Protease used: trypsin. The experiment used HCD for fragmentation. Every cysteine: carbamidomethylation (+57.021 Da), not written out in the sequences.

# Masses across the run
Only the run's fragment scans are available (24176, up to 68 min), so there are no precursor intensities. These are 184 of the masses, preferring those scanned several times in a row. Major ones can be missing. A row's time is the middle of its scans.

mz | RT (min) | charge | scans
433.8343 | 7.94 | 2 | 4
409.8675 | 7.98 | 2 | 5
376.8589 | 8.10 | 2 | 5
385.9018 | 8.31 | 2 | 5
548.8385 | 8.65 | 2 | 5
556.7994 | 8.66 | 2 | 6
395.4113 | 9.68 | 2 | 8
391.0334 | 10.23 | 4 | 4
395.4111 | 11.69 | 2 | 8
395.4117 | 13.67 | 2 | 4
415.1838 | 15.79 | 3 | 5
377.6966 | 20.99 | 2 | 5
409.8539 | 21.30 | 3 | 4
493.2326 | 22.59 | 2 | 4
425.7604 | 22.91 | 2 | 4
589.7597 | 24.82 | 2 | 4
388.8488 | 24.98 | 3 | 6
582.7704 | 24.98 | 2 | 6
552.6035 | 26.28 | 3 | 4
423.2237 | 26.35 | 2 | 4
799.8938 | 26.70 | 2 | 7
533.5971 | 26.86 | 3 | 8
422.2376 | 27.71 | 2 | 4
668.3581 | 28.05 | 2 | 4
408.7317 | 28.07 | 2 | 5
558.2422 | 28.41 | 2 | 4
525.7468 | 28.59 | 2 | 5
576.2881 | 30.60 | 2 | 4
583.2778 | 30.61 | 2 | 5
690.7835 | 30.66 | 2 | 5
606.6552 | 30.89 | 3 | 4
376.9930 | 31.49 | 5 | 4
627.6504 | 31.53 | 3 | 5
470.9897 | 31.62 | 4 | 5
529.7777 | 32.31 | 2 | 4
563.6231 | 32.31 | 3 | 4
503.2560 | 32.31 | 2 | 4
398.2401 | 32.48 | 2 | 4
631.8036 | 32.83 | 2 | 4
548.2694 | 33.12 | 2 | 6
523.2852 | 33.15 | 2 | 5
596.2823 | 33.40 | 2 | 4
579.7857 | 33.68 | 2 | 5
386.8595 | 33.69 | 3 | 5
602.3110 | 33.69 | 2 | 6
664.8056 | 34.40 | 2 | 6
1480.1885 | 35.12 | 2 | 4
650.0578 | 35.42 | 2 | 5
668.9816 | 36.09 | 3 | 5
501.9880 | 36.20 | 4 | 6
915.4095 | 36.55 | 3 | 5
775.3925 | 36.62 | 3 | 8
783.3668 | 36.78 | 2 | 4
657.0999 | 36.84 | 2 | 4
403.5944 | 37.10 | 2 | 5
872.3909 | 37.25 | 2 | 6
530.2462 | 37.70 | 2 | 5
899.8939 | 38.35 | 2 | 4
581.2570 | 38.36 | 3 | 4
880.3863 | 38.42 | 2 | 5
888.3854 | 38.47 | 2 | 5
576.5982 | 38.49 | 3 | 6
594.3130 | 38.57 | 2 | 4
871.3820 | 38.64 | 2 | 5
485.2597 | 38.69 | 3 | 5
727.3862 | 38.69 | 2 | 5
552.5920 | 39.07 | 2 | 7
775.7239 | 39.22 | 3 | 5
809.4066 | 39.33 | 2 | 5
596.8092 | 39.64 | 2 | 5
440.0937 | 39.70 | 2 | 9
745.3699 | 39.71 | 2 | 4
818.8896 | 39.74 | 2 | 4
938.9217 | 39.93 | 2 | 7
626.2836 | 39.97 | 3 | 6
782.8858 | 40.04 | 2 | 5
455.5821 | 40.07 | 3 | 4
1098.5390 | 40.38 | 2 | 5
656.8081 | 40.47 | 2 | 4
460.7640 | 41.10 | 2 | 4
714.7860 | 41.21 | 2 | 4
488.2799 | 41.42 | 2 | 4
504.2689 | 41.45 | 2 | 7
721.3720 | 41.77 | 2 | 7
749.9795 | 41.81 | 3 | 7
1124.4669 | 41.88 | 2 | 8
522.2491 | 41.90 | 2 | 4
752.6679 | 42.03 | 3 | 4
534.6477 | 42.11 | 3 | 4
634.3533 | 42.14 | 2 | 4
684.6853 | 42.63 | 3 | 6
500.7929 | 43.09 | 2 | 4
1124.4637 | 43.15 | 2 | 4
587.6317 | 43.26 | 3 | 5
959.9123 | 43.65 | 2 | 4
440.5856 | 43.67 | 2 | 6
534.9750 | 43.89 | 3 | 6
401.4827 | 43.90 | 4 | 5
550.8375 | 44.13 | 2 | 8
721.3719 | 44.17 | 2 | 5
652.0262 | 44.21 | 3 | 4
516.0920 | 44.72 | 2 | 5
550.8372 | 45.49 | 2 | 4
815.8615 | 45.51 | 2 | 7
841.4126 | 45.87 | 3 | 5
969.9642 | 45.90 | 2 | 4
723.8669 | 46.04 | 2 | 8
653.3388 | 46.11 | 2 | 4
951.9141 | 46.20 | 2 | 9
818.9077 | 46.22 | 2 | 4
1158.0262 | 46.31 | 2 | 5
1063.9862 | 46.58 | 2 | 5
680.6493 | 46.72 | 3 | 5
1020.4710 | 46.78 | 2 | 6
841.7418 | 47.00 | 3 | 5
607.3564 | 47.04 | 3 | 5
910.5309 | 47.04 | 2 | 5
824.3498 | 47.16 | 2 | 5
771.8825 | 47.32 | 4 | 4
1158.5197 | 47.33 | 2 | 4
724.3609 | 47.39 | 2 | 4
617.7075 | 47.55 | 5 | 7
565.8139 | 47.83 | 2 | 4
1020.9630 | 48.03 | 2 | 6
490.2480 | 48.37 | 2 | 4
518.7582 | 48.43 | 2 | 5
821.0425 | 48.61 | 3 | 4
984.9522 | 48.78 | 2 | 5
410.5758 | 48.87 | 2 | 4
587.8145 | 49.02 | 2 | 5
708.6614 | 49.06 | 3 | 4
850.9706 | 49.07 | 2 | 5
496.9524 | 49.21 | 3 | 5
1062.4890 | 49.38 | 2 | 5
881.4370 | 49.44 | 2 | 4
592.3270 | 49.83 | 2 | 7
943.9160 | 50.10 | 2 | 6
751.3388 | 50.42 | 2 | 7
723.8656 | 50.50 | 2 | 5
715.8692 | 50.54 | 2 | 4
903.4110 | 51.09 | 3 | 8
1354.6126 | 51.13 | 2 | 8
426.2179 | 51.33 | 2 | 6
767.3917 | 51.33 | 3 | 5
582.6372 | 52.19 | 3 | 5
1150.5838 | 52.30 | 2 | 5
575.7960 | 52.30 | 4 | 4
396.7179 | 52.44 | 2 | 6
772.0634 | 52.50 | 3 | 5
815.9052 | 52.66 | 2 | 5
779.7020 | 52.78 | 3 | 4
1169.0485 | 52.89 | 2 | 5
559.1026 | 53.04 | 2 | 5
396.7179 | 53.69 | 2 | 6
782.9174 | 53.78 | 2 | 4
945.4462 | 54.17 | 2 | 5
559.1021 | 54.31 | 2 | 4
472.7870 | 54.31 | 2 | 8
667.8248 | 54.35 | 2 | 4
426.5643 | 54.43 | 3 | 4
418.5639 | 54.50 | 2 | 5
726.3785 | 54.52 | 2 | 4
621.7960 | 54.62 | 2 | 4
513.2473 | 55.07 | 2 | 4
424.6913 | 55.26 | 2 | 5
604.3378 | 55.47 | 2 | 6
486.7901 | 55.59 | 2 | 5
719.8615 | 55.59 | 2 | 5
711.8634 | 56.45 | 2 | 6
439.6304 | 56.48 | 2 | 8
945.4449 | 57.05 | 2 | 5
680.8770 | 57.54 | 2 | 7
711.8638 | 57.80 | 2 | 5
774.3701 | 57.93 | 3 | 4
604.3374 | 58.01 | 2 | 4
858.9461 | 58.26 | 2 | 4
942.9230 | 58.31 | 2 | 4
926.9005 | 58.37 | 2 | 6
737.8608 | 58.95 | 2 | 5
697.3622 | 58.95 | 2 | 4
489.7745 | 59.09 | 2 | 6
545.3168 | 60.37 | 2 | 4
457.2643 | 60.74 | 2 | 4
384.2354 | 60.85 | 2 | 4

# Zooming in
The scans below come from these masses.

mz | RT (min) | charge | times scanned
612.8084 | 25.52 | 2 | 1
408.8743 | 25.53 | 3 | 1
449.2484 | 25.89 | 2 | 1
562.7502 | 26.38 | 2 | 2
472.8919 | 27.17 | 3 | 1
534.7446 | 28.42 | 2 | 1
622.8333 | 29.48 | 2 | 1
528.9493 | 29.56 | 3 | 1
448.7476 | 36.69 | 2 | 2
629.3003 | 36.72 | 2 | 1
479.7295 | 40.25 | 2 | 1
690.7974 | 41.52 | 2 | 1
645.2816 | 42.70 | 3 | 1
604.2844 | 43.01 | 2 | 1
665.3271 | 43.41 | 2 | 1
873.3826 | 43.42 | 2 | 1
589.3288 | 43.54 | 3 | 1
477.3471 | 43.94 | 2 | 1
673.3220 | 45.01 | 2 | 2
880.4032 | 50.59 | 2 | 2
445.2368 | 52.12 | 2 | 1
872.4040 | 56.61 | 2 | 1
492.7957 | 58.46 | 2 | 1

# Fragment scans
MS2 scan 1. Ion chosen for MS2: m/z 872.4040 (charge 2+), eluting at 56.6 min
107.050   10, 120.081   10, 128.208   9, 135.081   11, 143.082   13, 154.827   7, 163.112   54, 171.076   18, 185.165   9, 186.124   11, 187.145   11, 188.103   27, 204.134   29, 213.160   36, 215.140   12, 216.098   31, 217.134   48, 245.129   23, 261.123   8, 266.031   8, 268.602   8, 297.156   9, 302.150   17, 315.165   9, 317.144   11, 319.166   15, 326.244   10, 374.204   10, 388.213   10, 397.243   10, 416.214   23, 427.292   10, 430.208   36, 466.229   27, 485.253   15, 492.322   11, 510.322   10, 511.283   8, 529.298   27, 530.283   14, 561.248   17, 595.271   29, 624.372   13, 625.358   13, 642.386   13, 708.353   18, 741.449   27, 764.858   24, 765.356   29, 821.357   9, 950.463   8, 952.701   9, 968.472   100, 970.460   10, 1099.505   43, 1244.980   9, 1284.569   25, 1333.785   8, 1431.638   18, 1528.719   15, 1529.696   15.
Possible identities:
* NTPFGQMPYIEFDGK - high, 99%
Peak labels: 968.472 -> y8 | 1099.505 -> y9 | 430.208 -> int(PFGQ) | 216.098 -> b2 | 595.271 -> y5 | 204.134 -> y2 | 765.356 -> y13++ isotope | 188.103 -> a2 | 466.229 -> y4 | 764.858 -> y13++ | 708.353 -> y6 | 1431.638 -> y12 | 302.150 -> int(PFG) | 561.248 -> int(PFGQM) | 319.166 -> y3 | 1528.719 -> y13 | 186.124 -> y2-H2O | 120.081 -> F immonium | 374.204 -> int(PYI) | 950.463 -> y8-H2O

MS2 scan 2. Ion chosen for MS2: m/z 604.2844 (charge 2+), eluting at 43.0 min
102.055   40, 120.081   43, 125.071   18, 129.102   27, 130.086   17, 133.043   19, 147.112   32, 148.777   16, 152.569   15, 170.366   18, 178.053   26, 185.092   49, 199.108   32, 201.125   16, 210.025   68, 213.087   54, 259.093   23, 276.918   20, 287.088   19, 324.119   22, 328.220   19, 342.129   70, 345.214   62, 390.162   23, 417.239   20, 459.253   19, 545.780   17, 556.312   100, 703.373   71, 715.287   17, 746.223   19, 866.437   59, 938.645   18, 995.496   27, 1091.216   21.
Possible identities:
* DPEYFPNPTK - high, 99%
Peak labels: 556.312 -> y5 | 703.373 -> y6 | 342.129 -> b3 | 345.214 -> y3 | 866.437 -> y7 | 213.087 -> b2 | 185.092 -> a2 | 120.081 -> F immonium | 102.055 -> E immonium | 147.112 -> y1 | 199.108 -> int(PT) | 129.102 -> y1-H2O | 995.496 -> y8 | 324.119 -> b3-H2O | 459.253 -> y4 | 130.086 -> y1-NH3

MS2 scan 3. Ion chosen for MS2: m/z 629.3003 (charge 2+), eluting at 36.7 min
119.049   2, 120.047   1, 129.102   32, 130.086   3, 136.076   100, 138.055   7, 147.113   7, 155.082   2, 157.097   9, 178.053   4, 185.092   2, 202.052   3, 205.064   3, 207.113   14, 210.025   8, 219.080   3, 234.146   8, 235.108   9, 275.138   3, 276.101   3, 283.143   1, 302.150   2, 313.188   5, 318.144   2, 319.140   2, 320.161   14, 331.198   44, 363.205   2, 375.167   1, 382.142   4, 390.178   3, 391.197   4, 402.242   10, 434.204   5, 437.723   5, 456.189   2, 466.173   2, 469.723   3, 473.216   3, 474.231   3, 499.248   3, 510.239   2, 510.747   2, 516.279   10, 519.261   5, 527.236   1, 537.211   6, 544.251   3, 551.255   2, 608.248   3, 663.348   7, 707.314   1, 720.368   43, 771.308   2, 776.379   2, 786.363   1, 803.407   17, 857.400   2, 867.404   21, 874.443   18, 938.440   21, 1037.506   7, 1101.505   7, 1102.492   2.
Possible identities:
* GVYAM(ox)GFNAPSK - high, 99%
Peak labels: 136.076 -> Y immonium | 331.198 -> y3 | 720.368 -> y7 | 129.102 -> a2 | 867.404 -> y8 | 938.440 -> y9 | 874.443 -> y9-CH4SO | 803.407 -> y8-CH4SO | 320.161 -> b3 | 207.113 -> int(YA-CO) | 516.279 -> y5 | 235.108 -> int(YA) | 157.097 -> b2 | 234.146 -> y2 | 147.113 -> y1 | 1037.506 -> y10-CH4SO | 1101.505 -> y10 | 663.348 -> y6 | 519.261 -> y10-CH4SO++ | 434.204 -> y8++ | 313.188 -> y3-H2O | 437.723 -> y9-CH4SO++ | 382.142 -> int(YAM(ox)) | 391.197 -> b4 | 469.723 -> y9++ | 219.080 -> int(AM(ox)) | 499.248 -> y5-NH3 | 130.086 -> y1-NH3 | 390.178 -> int(GFNA) | 276.101 -> int(AM(ox)G) | 205.064 -> int(M(ox)G) | 185.092 -> int(PS) | 319.140 -> int(GFN) | 466.173 -> int(M(ox)GFN) | 302.150 -> b3-H2O | 551.255 -> y10++ | 363.205 -> a4

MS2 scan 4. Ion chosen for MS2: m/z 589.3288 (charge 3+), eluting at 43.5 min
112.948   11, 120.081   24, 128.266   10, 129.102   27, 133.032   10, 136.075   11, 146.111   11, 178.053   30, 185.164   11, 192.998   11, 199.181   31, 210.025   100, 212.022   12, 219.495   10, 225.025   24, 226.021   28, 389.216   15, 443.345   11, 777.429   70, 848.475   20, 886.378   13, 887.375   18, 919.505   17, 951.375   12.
Possible identities:
* VSVTGVFRAAPATVHPR picked at isotope +1 - low, 45%
* something unlisted - low, 55%
Peak labels: 777.429 -> y7 | 120.081 -> F immonium | 848.475 -> y8 | 919.505 -> y9 | 389.216 -> y7++

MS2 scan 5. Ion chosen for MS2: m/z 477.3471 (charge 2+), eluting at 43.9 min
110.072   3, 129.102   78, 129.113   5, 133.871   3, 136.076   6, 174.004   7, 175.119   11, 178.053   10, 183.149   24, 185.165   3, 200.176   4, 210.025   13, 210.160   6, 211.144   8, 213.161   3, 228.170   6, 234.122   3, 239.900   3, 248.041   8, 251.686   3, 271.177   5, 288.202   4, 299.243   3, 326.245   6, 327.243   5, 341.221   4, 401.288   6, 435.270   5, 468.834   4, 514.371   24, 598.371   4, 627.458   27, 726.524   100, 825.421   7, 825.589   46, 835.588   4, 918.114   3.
Possible identities:
* KVVILLLR - high, 99%
Peak labels: 726.524 -> y6 | 825.589 -> y7 | 627.458 -> y5 | 514.371 -> y4 | 175.119 -> y1 | 211.144 -> b2-NH3 | 326.245 -> int(VIL) | 210.160 -> b2-H2O | 228.170 -> b2 | 401.288 -> y3 | 327.243 -> b3 | 129.113 -> R immonium | 271.177 -> y2-NH3 | 200.176 -> a2 | 468.834 -> precursor-NH3++ | 288.202 -> y2 | 299.243 -> a3 | 213.161 -> int(VI) | 185.165 -> int(VI-CO)

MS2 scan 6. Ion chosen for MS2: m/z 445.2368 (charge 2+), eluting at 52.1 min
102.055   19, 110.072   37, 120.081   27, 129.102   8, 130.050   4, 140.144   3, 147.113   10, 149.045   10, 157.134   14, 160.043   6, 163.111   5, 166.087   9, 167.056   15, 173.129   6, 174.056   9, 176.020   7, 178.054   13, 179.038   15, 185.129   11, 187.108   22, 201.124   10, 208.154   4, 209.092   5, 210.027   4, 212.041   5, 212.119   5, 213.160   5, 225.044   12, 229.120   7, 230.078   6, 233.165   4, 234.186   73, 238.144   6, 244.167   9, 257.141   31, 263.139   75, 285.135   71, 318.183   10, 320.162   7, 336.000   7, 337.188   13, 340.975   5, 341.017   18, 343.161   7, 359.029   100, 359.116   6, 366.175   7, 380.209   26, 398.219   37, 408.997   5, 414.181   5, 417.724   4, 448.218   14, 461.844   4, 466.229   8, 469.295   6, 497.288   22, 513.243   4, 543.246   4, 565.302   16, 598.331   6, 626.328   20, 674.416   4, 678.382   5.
Possible identities: no peptide assigned

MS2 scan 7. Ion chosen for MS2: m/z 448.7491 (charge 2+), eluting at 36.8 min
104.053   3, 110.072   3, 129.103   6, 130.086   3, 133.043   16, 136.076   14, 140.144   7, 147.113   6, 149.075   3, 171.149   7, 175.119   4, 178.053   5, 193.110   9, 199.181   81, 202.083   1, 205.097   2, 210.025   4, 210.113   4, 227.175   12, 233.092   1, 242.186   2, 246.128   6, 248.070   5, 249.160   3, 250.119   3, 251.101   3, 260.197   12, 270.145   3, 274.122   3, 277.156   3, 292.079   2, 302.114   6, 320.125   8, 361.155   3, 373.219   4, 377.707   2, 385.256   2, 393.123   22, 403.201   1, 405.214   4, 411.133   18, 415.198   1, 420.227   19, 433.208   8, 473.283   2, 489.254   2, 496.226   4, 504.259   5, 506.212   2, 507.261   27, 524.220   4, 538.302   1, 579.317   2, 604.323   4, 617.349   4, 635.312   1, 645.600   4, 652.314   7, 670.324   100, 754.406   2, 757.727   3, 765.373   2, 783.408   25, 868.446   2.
Possible identities:
* IIYSCLK - high, 99%
Peak labels: 670.324 -> y5 | 199.181 -> a2 | 507.261 -> y4 | 783.408 -> y6 | 393.123 -> int(YSC-H2O) | 420.227 -> y3 | 411.133 -> int(YSC) | 133.043 -> C(cam) immonium | 136.076 -> Y immonium | 227.175 -> b2 | 260.197 -> y2 | 652.314 -> y5-H2O | 147.113 -> y1 | 246.128 -> int(CL-CO) | 129.103 -> y1-H2O | 248.070 -> int(SC) | 524.220 -> int(IYSC) | 361.155 -> int(SCL) | 251.101 -> int(YS) | 130.086 -> y1-NH3 | 277.156 -> int(IY) | 274.122 -> int(CL) | 249.160 -> int(IY-CO) | 489.254 -> y4-H2O | 242.186 -> y2-H2O | 403.201 -> y3-NH3 | 233.092 -> int(YS-H2O)

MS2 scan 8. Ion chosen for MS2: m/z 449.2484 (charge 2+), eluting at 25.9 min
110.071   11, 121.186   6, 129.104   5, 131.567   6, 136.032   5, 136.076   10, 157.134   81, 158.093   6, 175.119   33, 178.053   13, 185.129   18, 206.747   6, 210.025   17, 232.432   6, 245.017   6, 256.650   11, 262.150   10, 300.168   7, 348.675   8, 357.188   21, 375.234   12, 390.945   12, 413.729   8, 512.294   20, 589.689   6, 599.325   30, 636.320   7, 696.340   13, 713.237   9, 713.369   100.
Possible identities:
* AINSHLSR - high, 99%
Peak labels: 713.369 -> y6 | 157.134 -> a2 | 175.119 -> y1 | 599.325 -> y5 | 357.188 -> y6++ | 512.294 -> y4 | 185.129 -> b2 | 696.340 -> y6-NH3 | 375.234 -> y3 | 256.650 -> y4++ | 110.071 -> H immonium | 262.150 -> y2 | 348.675 -> y6-NH3++ | 413.729 -> y7++ | 300.168 -> y5++ | 158.093 -> y1-NH3

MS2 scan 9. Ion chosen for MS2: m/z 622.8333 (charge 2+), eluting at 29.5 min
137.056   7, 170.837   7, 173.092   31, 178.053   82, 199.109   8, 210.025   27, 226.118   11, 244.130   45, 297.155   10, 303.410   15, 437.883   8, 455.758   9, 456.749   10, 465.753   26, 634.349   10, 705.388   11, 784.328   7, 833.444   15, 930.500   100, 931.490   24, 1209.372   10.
Possible identities:
* TAAAPGAATSTVAR - fairly high, 90%
Peak labels: 930.500 -> y10 | 244.130 -> b3 | 173.092 -> b2 | 465.753 -> y10++ | 833.444 -> y9 | 705.388 -> y7 | 226.118 -> b3-H2O | 297.155 -> b4-H2O | 634.349 -> y6 | 456.749 -> y10-H2O++

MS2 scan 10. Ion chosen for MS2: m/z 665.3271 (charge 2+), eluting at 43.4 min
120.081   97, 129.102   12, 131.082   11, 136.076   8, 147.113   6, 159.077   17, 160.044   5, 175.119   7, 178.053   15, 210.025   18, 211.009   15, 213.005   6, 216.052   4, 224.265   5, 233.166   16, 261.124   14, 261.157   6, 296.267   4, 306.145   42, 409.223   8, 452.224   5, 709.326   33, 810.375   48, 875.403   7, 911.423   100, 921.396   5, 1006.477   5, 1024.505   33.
Possible identities:
* SAFLTTGNESFR - high, 99%
Peak labels: 911.423 -> y8 | 120.081 -> F immonium | 810.375 -> y7 | 306.145 -> b3 | 1024.505 -> y9 | 709.326 -> y6 | 159.077 -> b2 | 131.082 -> a2 | 409.223 -> y3 | 175.119 -> y1

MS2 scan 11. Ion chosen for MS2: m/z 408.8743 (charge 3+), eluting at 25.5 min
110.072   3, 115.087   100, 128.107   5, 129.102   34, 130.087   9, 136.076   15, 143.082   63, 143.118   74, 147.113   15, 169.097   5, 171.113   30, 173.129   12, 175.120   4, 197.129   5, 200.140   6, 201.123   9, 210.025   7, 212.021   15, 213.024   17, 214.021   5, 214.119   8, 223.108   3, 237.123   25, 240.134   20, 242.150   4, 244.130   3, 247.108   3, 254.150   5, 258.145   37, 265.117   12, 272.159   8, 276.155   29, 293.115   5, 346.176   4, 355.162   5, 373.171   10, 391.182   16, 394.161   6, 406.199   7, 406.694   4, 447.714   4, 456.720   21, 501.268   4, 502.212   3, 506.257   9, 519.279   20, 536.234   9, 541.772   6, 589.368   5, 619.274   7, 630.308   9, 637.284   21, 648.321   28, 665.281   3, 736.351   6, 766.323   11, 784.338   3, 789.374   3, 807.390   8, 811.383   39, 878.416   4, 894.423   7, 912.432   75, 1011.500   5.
Possible identities:
* AAAVTYEKDEK - high, 99%
Peak labels: 115.087 -> a2 | 912.432 -> y7 | 143.118 -> int(AV-CO) | 143.082 -> b2 | 811.383 -> y6 | 258.145 -> y2-H2O | 129.102 -> y1-H2O | 171.113 -> int(AV) | 276.155 -> y2 | 648.321 -> y5 | 237.123 -> int(TY-CO) | 456.720 -> y7++ | 519.279 -> y4 | 391.182 -> y3 | 136.076 -> Y immonium | 147.113 -> y1 | 265.117 -> int(TY) | 173.129 -> int(VT-CO) | 373.171 -> y3-H2O | 630.308 -> y5-H2O | 130.087 -> y1-NH3 | 201.123 -> int(VT) | 506.257 -> y8++ | 536.234 -> int(YEKD) | 272.159 -> int(AVT) | 214.119 -> b3 | 894.423 -> y7-H2O | 406.199 -> y6++ | 541.772 -> y9++ | 394.161 -> int(TYE) | 1011.500 -> y8 | 293.115 -> int(YE) | 254.150 -> int(AVT-H2O) | 242.150 -> int(AAV) | 447.714 -> y7-H2O++ | 501.268 -> y4-H2O | 502.212 -> int(EKDE) | 244.130 -> int(KD) | 247.108 -> int(TY-H2O)

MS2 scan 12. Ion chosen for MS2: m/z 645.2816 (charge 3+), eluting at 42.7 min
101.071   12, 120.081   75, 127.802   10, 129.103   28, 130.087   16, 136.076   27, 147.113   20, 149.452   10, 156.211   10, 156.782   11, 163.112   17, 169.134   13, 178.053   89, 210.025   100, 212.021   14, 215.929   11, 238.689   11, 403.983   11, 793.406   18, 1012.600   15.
Possible identities: unidentified

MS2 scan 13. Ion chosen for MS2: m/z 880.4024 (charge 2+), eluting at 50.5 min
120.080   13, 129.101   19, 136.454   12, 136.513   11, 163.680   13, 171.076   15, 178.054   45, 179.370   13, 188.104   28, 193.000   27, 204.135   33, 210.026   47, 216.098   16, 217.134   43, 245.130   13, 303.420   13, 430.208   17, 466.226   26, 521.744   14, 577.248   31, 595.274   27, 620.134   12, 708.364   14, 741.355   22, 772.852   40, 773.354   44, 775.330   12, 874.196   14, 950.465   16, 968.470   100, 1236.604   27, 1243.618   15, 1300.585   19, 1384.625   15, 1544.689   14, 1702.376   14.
Relative to scan 1, this peptide measures about 16.00 Da heavier. Shared peaks include that scan's b2, y2, y4, y5, y6 and y8. Moved by the same mass, divided by the ion's charge: scan 1's y13 to 1544.689, y13++ to 772.852.
Possible identities:
* NTPFGQM(ox)PYIEFDGK - high, 99%
Peak labels: 968.470 -> y8 | 773.354 -> y13++ isotope | 217.134 -> int(PF-CO) | 772.852 -> y13++ | 204.135 -> y2 | 188.104 -> a2 | 595.274 -> y5 | 466.226 -> y4 | 1300.585 -> y11 | 129.101 -> y1-H2O | 430.208 -> int(PFGQ) | 216.098 -> b2 | 950.465 -> y8-H2O | 1544.689 -> y13 | 708.364 -> y6 | 120.080 -> F immonium | 245.130 -> int(PF)

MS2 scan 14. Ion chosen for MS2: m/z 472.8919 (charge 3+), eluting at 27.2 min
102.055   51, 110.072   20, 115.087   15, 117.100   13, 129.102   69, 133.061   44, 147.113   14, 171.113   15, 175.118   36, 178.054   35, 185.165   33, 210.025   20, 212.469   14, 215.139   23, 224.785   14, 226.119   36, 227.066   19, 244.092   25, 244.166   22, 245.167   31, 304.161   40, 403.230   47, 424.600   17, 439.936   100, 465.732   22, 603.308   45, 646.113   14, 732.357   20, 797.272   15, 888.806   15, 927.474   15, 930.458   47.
Possible identities:
* DQDKPTEEAVER - high, 99%
Peak labels: 102.055 -> E immonium | 930.458 -> y8 | 403.230 -> y3 | 603.308 -> y5 | 304.161 -> y2 | 175.118 -> y1 | 244.092 -> b2 | 465.732 -> y8++ | 732.357 -> y6 | 227.066 -> b2-NH3

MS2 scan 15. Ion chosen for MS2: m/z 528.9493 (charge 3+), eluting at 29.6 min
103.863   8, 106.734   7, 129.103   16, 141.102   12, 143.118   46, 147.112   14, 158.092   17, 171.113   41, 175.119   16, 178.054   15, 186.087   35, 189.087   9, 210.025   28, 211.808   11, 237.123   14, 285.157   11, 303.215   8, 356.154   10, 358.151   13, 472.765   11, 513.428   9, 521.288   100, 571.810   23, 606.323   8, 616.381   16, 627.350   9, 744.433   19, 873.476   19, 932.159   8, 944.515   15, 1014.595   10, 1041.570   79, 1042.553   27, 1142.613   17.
Possible identities:
* VANASTPAEQAELKR - high, 99%
Peak labels: 521.288 -> y9++ | 1041.570 -> y9 | 143.118 -> a2 | 171.113 -> b2 | 186.087 -> int(AN) | 571.810 -> y10++ | 873.476 -> y7 | 744.433 -> y6 | 158.092 -> y1-NH3 | 1142.613 -> y10 | 616.381 -> y5 | 175.119 -> y1 | 944.515 -> y8 | 285.157 -> b3 | 472.765 -> y8++ | 189.087 -> int(ST) | 606.323 -> y11-H2O++ | 303.215 -> y2

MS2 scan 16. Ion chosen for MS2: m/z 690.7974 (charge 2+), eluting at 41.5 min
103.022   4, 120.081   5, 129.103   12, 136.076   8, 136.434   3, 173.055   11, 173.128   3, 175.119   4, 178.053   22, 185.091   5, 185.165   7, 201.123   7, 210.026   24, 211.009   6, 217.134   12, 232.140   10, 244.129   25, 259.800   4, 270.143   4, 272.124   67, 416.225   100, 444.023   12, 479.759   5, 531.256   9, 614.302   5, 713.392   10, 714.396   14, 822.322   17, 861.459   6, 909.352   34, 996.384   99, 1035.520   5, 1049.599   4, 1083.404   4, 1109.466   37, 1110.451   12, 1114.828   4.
Possible identities:
* DGVISSMCDPSGR - high, 99%
Peak labels: 416.225 -> y4 | 996.384 -> y9 | 272.124 -> b3 | 1109.466 -> y10 | 909.352 -> y8 | 244.129 -> a3 | 822.322 -> y7 | 173.055 -> b2 | 232.140 -> y2 | 531.256 -> y5 | 201.123 -> int(IS) | 185.091 -> int(PS) | 175.119 -> y1 | 173.128 -> int(IS-CO)

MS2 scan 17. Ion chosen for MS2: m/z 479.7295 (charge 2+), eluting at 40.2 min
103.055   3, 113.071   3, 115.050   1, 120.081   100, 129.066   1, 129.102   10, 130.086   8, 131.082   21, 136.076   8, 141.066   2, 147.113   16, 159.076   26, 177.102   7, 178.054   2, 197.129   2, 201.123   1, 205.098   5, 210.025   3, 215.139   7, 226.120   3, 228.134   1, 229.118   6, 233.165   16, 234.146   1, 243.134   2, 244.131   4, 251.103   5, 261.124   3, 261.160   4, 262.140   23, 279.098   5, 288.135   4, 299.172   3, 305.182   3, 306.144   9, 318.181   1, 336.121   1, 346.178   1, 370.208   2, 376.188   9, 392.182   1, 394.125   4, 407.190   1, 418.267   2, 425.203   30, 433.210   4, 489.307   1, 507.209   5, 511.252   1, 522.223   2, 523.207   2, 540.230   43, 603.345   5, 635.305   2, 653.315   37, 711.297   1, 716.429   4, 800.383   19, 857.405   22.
Possible identities:
* TGFIDYDK - high, 99%
Peak labels: 120.081 -> F immonium | 540.230 -> y4 | 653.315 -> y5 | 425.203 -> y3 | 159.076 -> b2 | 262.140 -> y2 | 857.405 -> y7 | 131.082 -> a2 | 800.383 -> y6 | 147.113 -> y1 | 233.165 -> int(FI-CO) | 129.102 -> y1-H2O | 306.144 -> b3 | 376.188 -> int(FID) | 130.086 -> y1-NH3 | 136.076 -> Y immonium | 177.102 -> int(GF-CO) | 229.118 -> int(ID) | 205.098 -> int(GF) | 251.103 -> int(DY-CO) | 507.209 -> int(IDYD) | 279.098 -> int(DY) | 261.160 -> int(FI) | 394.125 -> int(DYD) | 288.135 -> b3-H2O | 244.131 -> y2-H2O | 433.210 -> int(GFID) | 522.223 -> y4-H2O | 141.066 -> b2-H2O | 523.207 -> y4-NH3 | 635.305 -> y5-H2O | 201.123 -> int(ID-CO) | 318.181 -> int(GFI) | 407.190 -> y3-H2O | 392.182 -> y6-NH3++

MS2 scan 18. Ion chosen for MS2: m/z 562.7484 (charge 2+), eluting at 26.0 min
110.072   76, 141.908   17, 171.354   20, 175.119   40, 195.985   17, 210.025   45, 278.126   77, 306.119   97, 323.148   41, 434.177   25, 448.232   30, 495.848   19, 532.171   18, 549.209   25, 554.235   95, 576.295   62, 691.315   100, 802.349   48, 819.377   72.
Possible identities:
* (pyro)-QGHQDQCIR - high, 99%
Peak labels: 691.315 -> y5 | 306.119 -> b3 | 554.235 -> precursor-NH3++ | 278.126 -> a3 | 110.072 -> H immonium | 819.377 -> y6 | 576.295 -> y4 | 802.349 -> y6-NH3 | 323.148 -> int(GHQ) | 175.119 -> y1 | 448.232 -> y3 | 434.177 -> b4 | 549.209 -> b5 | 532.171 -> b5-NH3

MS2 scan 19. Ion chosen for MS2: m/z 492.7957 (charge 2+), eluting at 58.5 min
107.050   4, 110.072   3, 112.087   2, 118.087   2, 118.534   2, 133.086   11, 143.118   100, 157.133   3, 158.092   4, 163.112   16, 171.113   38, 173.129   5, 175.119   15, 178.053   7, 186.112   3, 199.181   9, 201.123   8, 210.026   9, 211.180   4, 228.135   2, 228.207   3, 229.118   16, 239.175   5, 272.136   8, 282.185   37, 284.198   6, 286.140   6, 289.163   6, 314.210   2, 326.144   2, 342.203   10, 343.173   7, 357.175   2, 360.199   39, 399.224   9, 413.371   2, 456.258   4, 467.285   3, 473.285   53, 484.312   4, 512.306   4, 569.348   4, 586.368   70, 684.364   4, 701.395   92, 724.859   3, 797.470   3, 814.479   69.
Possible identities:
* GILDLLANR - high, 99%
Peak labels: 143.118 -> a2 | 701.395 -> y6 | 586.368 -> y5 | 814.479 -> y7 | 473.285 -> y4 | 360.199 -> y3 | 171.113 -> b2 | 229.118 -> int(LD) | 175.119 -> y1 | 342.203 -> int(ILD) | 399.224 -> b4 | 201.123 -> int(LD-CO) | 272.136 -> y2-NH3 | 343.173 -> y3-NH3 | 289.163 -> y2 | 284.198 -> b3 | 456.258 -> y4-NH3 | 512.306 -> b5 | 684.364 -> y6-NH3 | 158.092 -> y1-NH3 | 484.312 -> a5 | 112.087 -> R-NH3 immonium

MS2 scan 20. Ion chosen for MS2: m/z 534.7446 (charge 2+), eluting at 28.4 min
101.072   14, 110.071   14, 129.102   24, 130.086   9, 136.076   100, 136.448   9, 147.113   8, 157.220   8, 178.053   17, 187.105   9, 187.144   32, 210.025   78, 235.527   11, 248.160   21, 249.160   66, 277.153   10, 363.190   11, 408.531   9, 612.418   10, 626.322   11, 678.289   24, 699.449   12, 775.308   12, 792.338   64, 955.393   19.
Possible identities:
* LYNAEDDTK - high, 98%
Peak labels: 136.076 -> Y immonium | 249.160 -> a2 | 792.338 -> y7 | 678.289 -> y6 | 129.102 -> y1-H2O | 248.160 -> y2 | 955.393 -> y8 | 775.308 -> y7-NH3 | 363.190 -> y3 | 277.153 -> b2 | 130.086 -> y1-NH3 | 147.113 -> y1

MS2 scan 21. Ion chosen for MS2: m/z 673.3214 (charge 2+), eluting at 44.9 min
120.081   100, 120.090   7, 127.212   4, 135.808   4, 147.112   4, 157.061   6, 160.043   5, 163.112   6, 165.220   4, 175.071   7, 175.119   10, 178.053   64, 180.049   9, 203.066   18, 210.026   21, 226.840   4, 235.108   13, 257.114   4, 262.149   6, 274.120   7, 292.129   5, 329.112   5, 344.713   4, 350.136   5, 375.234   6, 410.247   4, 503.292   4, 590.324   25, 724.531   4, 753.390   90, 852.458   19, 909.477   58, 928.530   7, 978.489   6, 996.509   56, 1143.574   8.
Possible identities:
* SDFSGVYSQISR - high, 99%
Peak labels: 120.081 -> F immonium | 753.390 -> y6 | 909.477 -> y8 | 996.509 -> y9 | 590.324 -> y5 | 852.458 -> y7 | 203.066 -> b2 | 235.108 -> int(FS) | 175.119 -> y1 | 1143.574 -> y10 | 175.071 -> a2 | 274.120 -> int(FSG-H2O) | 262.149 -> y2 | 375.234 -> y3 | 978.489 -> y9-H2O | 292.129 -> int(FSG) | 350.136 -> b3 | 503.292 -> y4

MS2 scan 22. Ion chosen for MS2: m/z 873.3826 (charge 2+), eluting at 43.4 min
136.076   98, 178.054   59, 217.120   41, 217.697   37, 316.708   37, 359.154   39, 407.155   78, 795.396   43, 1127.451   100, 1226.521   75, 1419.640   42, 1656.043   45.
Possible identities:
* YQDIVFSDEEGSGSGR - low, 60%
* something unlisted - low, 40%
Peak labels: 1127.451 -> y11 | 136.076 -> Y immonium | 407.155 -> b3 | 1226.521 -> b10

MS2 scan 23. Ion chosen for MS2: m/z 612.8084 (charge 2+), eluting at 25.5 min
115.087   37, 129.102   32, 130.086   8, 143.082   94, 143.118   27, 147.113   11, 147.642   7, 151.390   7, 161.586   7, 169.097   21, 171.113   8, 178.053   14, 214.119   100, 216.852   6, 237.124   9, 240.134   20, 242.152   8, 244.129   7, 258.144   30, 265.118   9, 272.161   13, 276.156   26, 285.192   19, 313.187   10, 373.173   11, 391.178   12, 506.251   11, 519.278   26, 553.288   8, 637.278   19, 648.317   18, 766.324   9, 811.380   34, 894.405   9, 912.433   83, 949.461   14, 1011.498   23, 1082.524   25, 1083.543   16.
Same neutral mass as scan 11, at another charge and at about the same time. Recurring here: scan 11's y2, y3, y4, y5, y6, y7, y8 and y8++.
Possible identities:
* AAAVTYEKDEK - high, 99%
Peak labels: 214.119 -> b3 | 143.082 -> b2 | 912.433 -> y7 | 115.087 -> a2 | 811.380 -> y6 | 129.102 -> y1-H2O | 258.144 -> y2-H2O | 143.118 -> int(AV-CO) | 276.156 -> y2 | 519.278 -> y4 | 1082.524 -> y9 | 1011.498 -> y8 | 285.192 -> a4 | 648.317 -> y5 | 949.461 -> b9 | 272.161 -> int(AVT) | 391.178 -> y3 | 373.173 -> y3-H2O | 147.113 -> y1 | 506.251 -> y8++ | 313.187 -> b4 | 265.118 -> int(TY) | 894.405 -> y7-H2O | 237.124 -> int(TY-CO) | 130.086 -> y1-NH3 | 171.113 -> int(AV) | 244.129 -> int(KD)

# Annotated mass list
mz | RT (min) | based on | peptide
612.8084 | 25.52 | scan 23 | AAAVTYEKDEK
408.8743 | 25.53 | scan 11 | AAAVTYEKDEK
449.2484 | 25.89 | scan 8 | AINSHLSR
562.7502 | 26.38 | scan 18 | (pyro)-QGHQDQCIR
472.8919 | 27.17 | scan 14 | DQDKPTEEAVER
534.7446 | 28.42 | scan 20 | LYNAEDDTK
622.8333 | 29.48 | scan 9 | TAAAPGAATSTVAR
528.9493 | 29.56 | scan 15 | VANASTPAEQAELKR
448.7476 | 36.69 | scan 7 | IIYSCLK
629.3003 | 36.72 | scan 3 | GVYAM(ox)GFNAPSK
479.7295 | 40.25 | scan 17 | TGFIDYDK
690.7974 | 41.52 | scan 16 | DGVISSMCDPSGR
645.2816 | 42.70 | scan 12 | unlabelled
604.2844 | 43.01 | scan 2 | DPEYFPNPTK
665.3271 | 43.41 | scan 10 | SAFLTTGNESFR
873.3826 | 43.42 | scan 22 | YQDIVFSDEEGSGSGR (uncertain)
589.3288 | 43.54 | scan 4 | VSVTGVFRAAPATVHPR picked at isotope +1 (only a guess)
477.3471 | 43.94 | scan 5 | KVVILLLR
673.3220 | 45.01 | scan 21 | SDFSGVYSQISR
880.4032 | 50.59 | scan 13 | NTPFGQM(ox)PYIEFDGK
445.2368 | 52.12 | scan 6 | unlabelled
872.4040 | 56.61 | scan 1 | NTPFGQMPYIEFDGK
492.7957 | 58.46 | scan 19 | GILDLLANR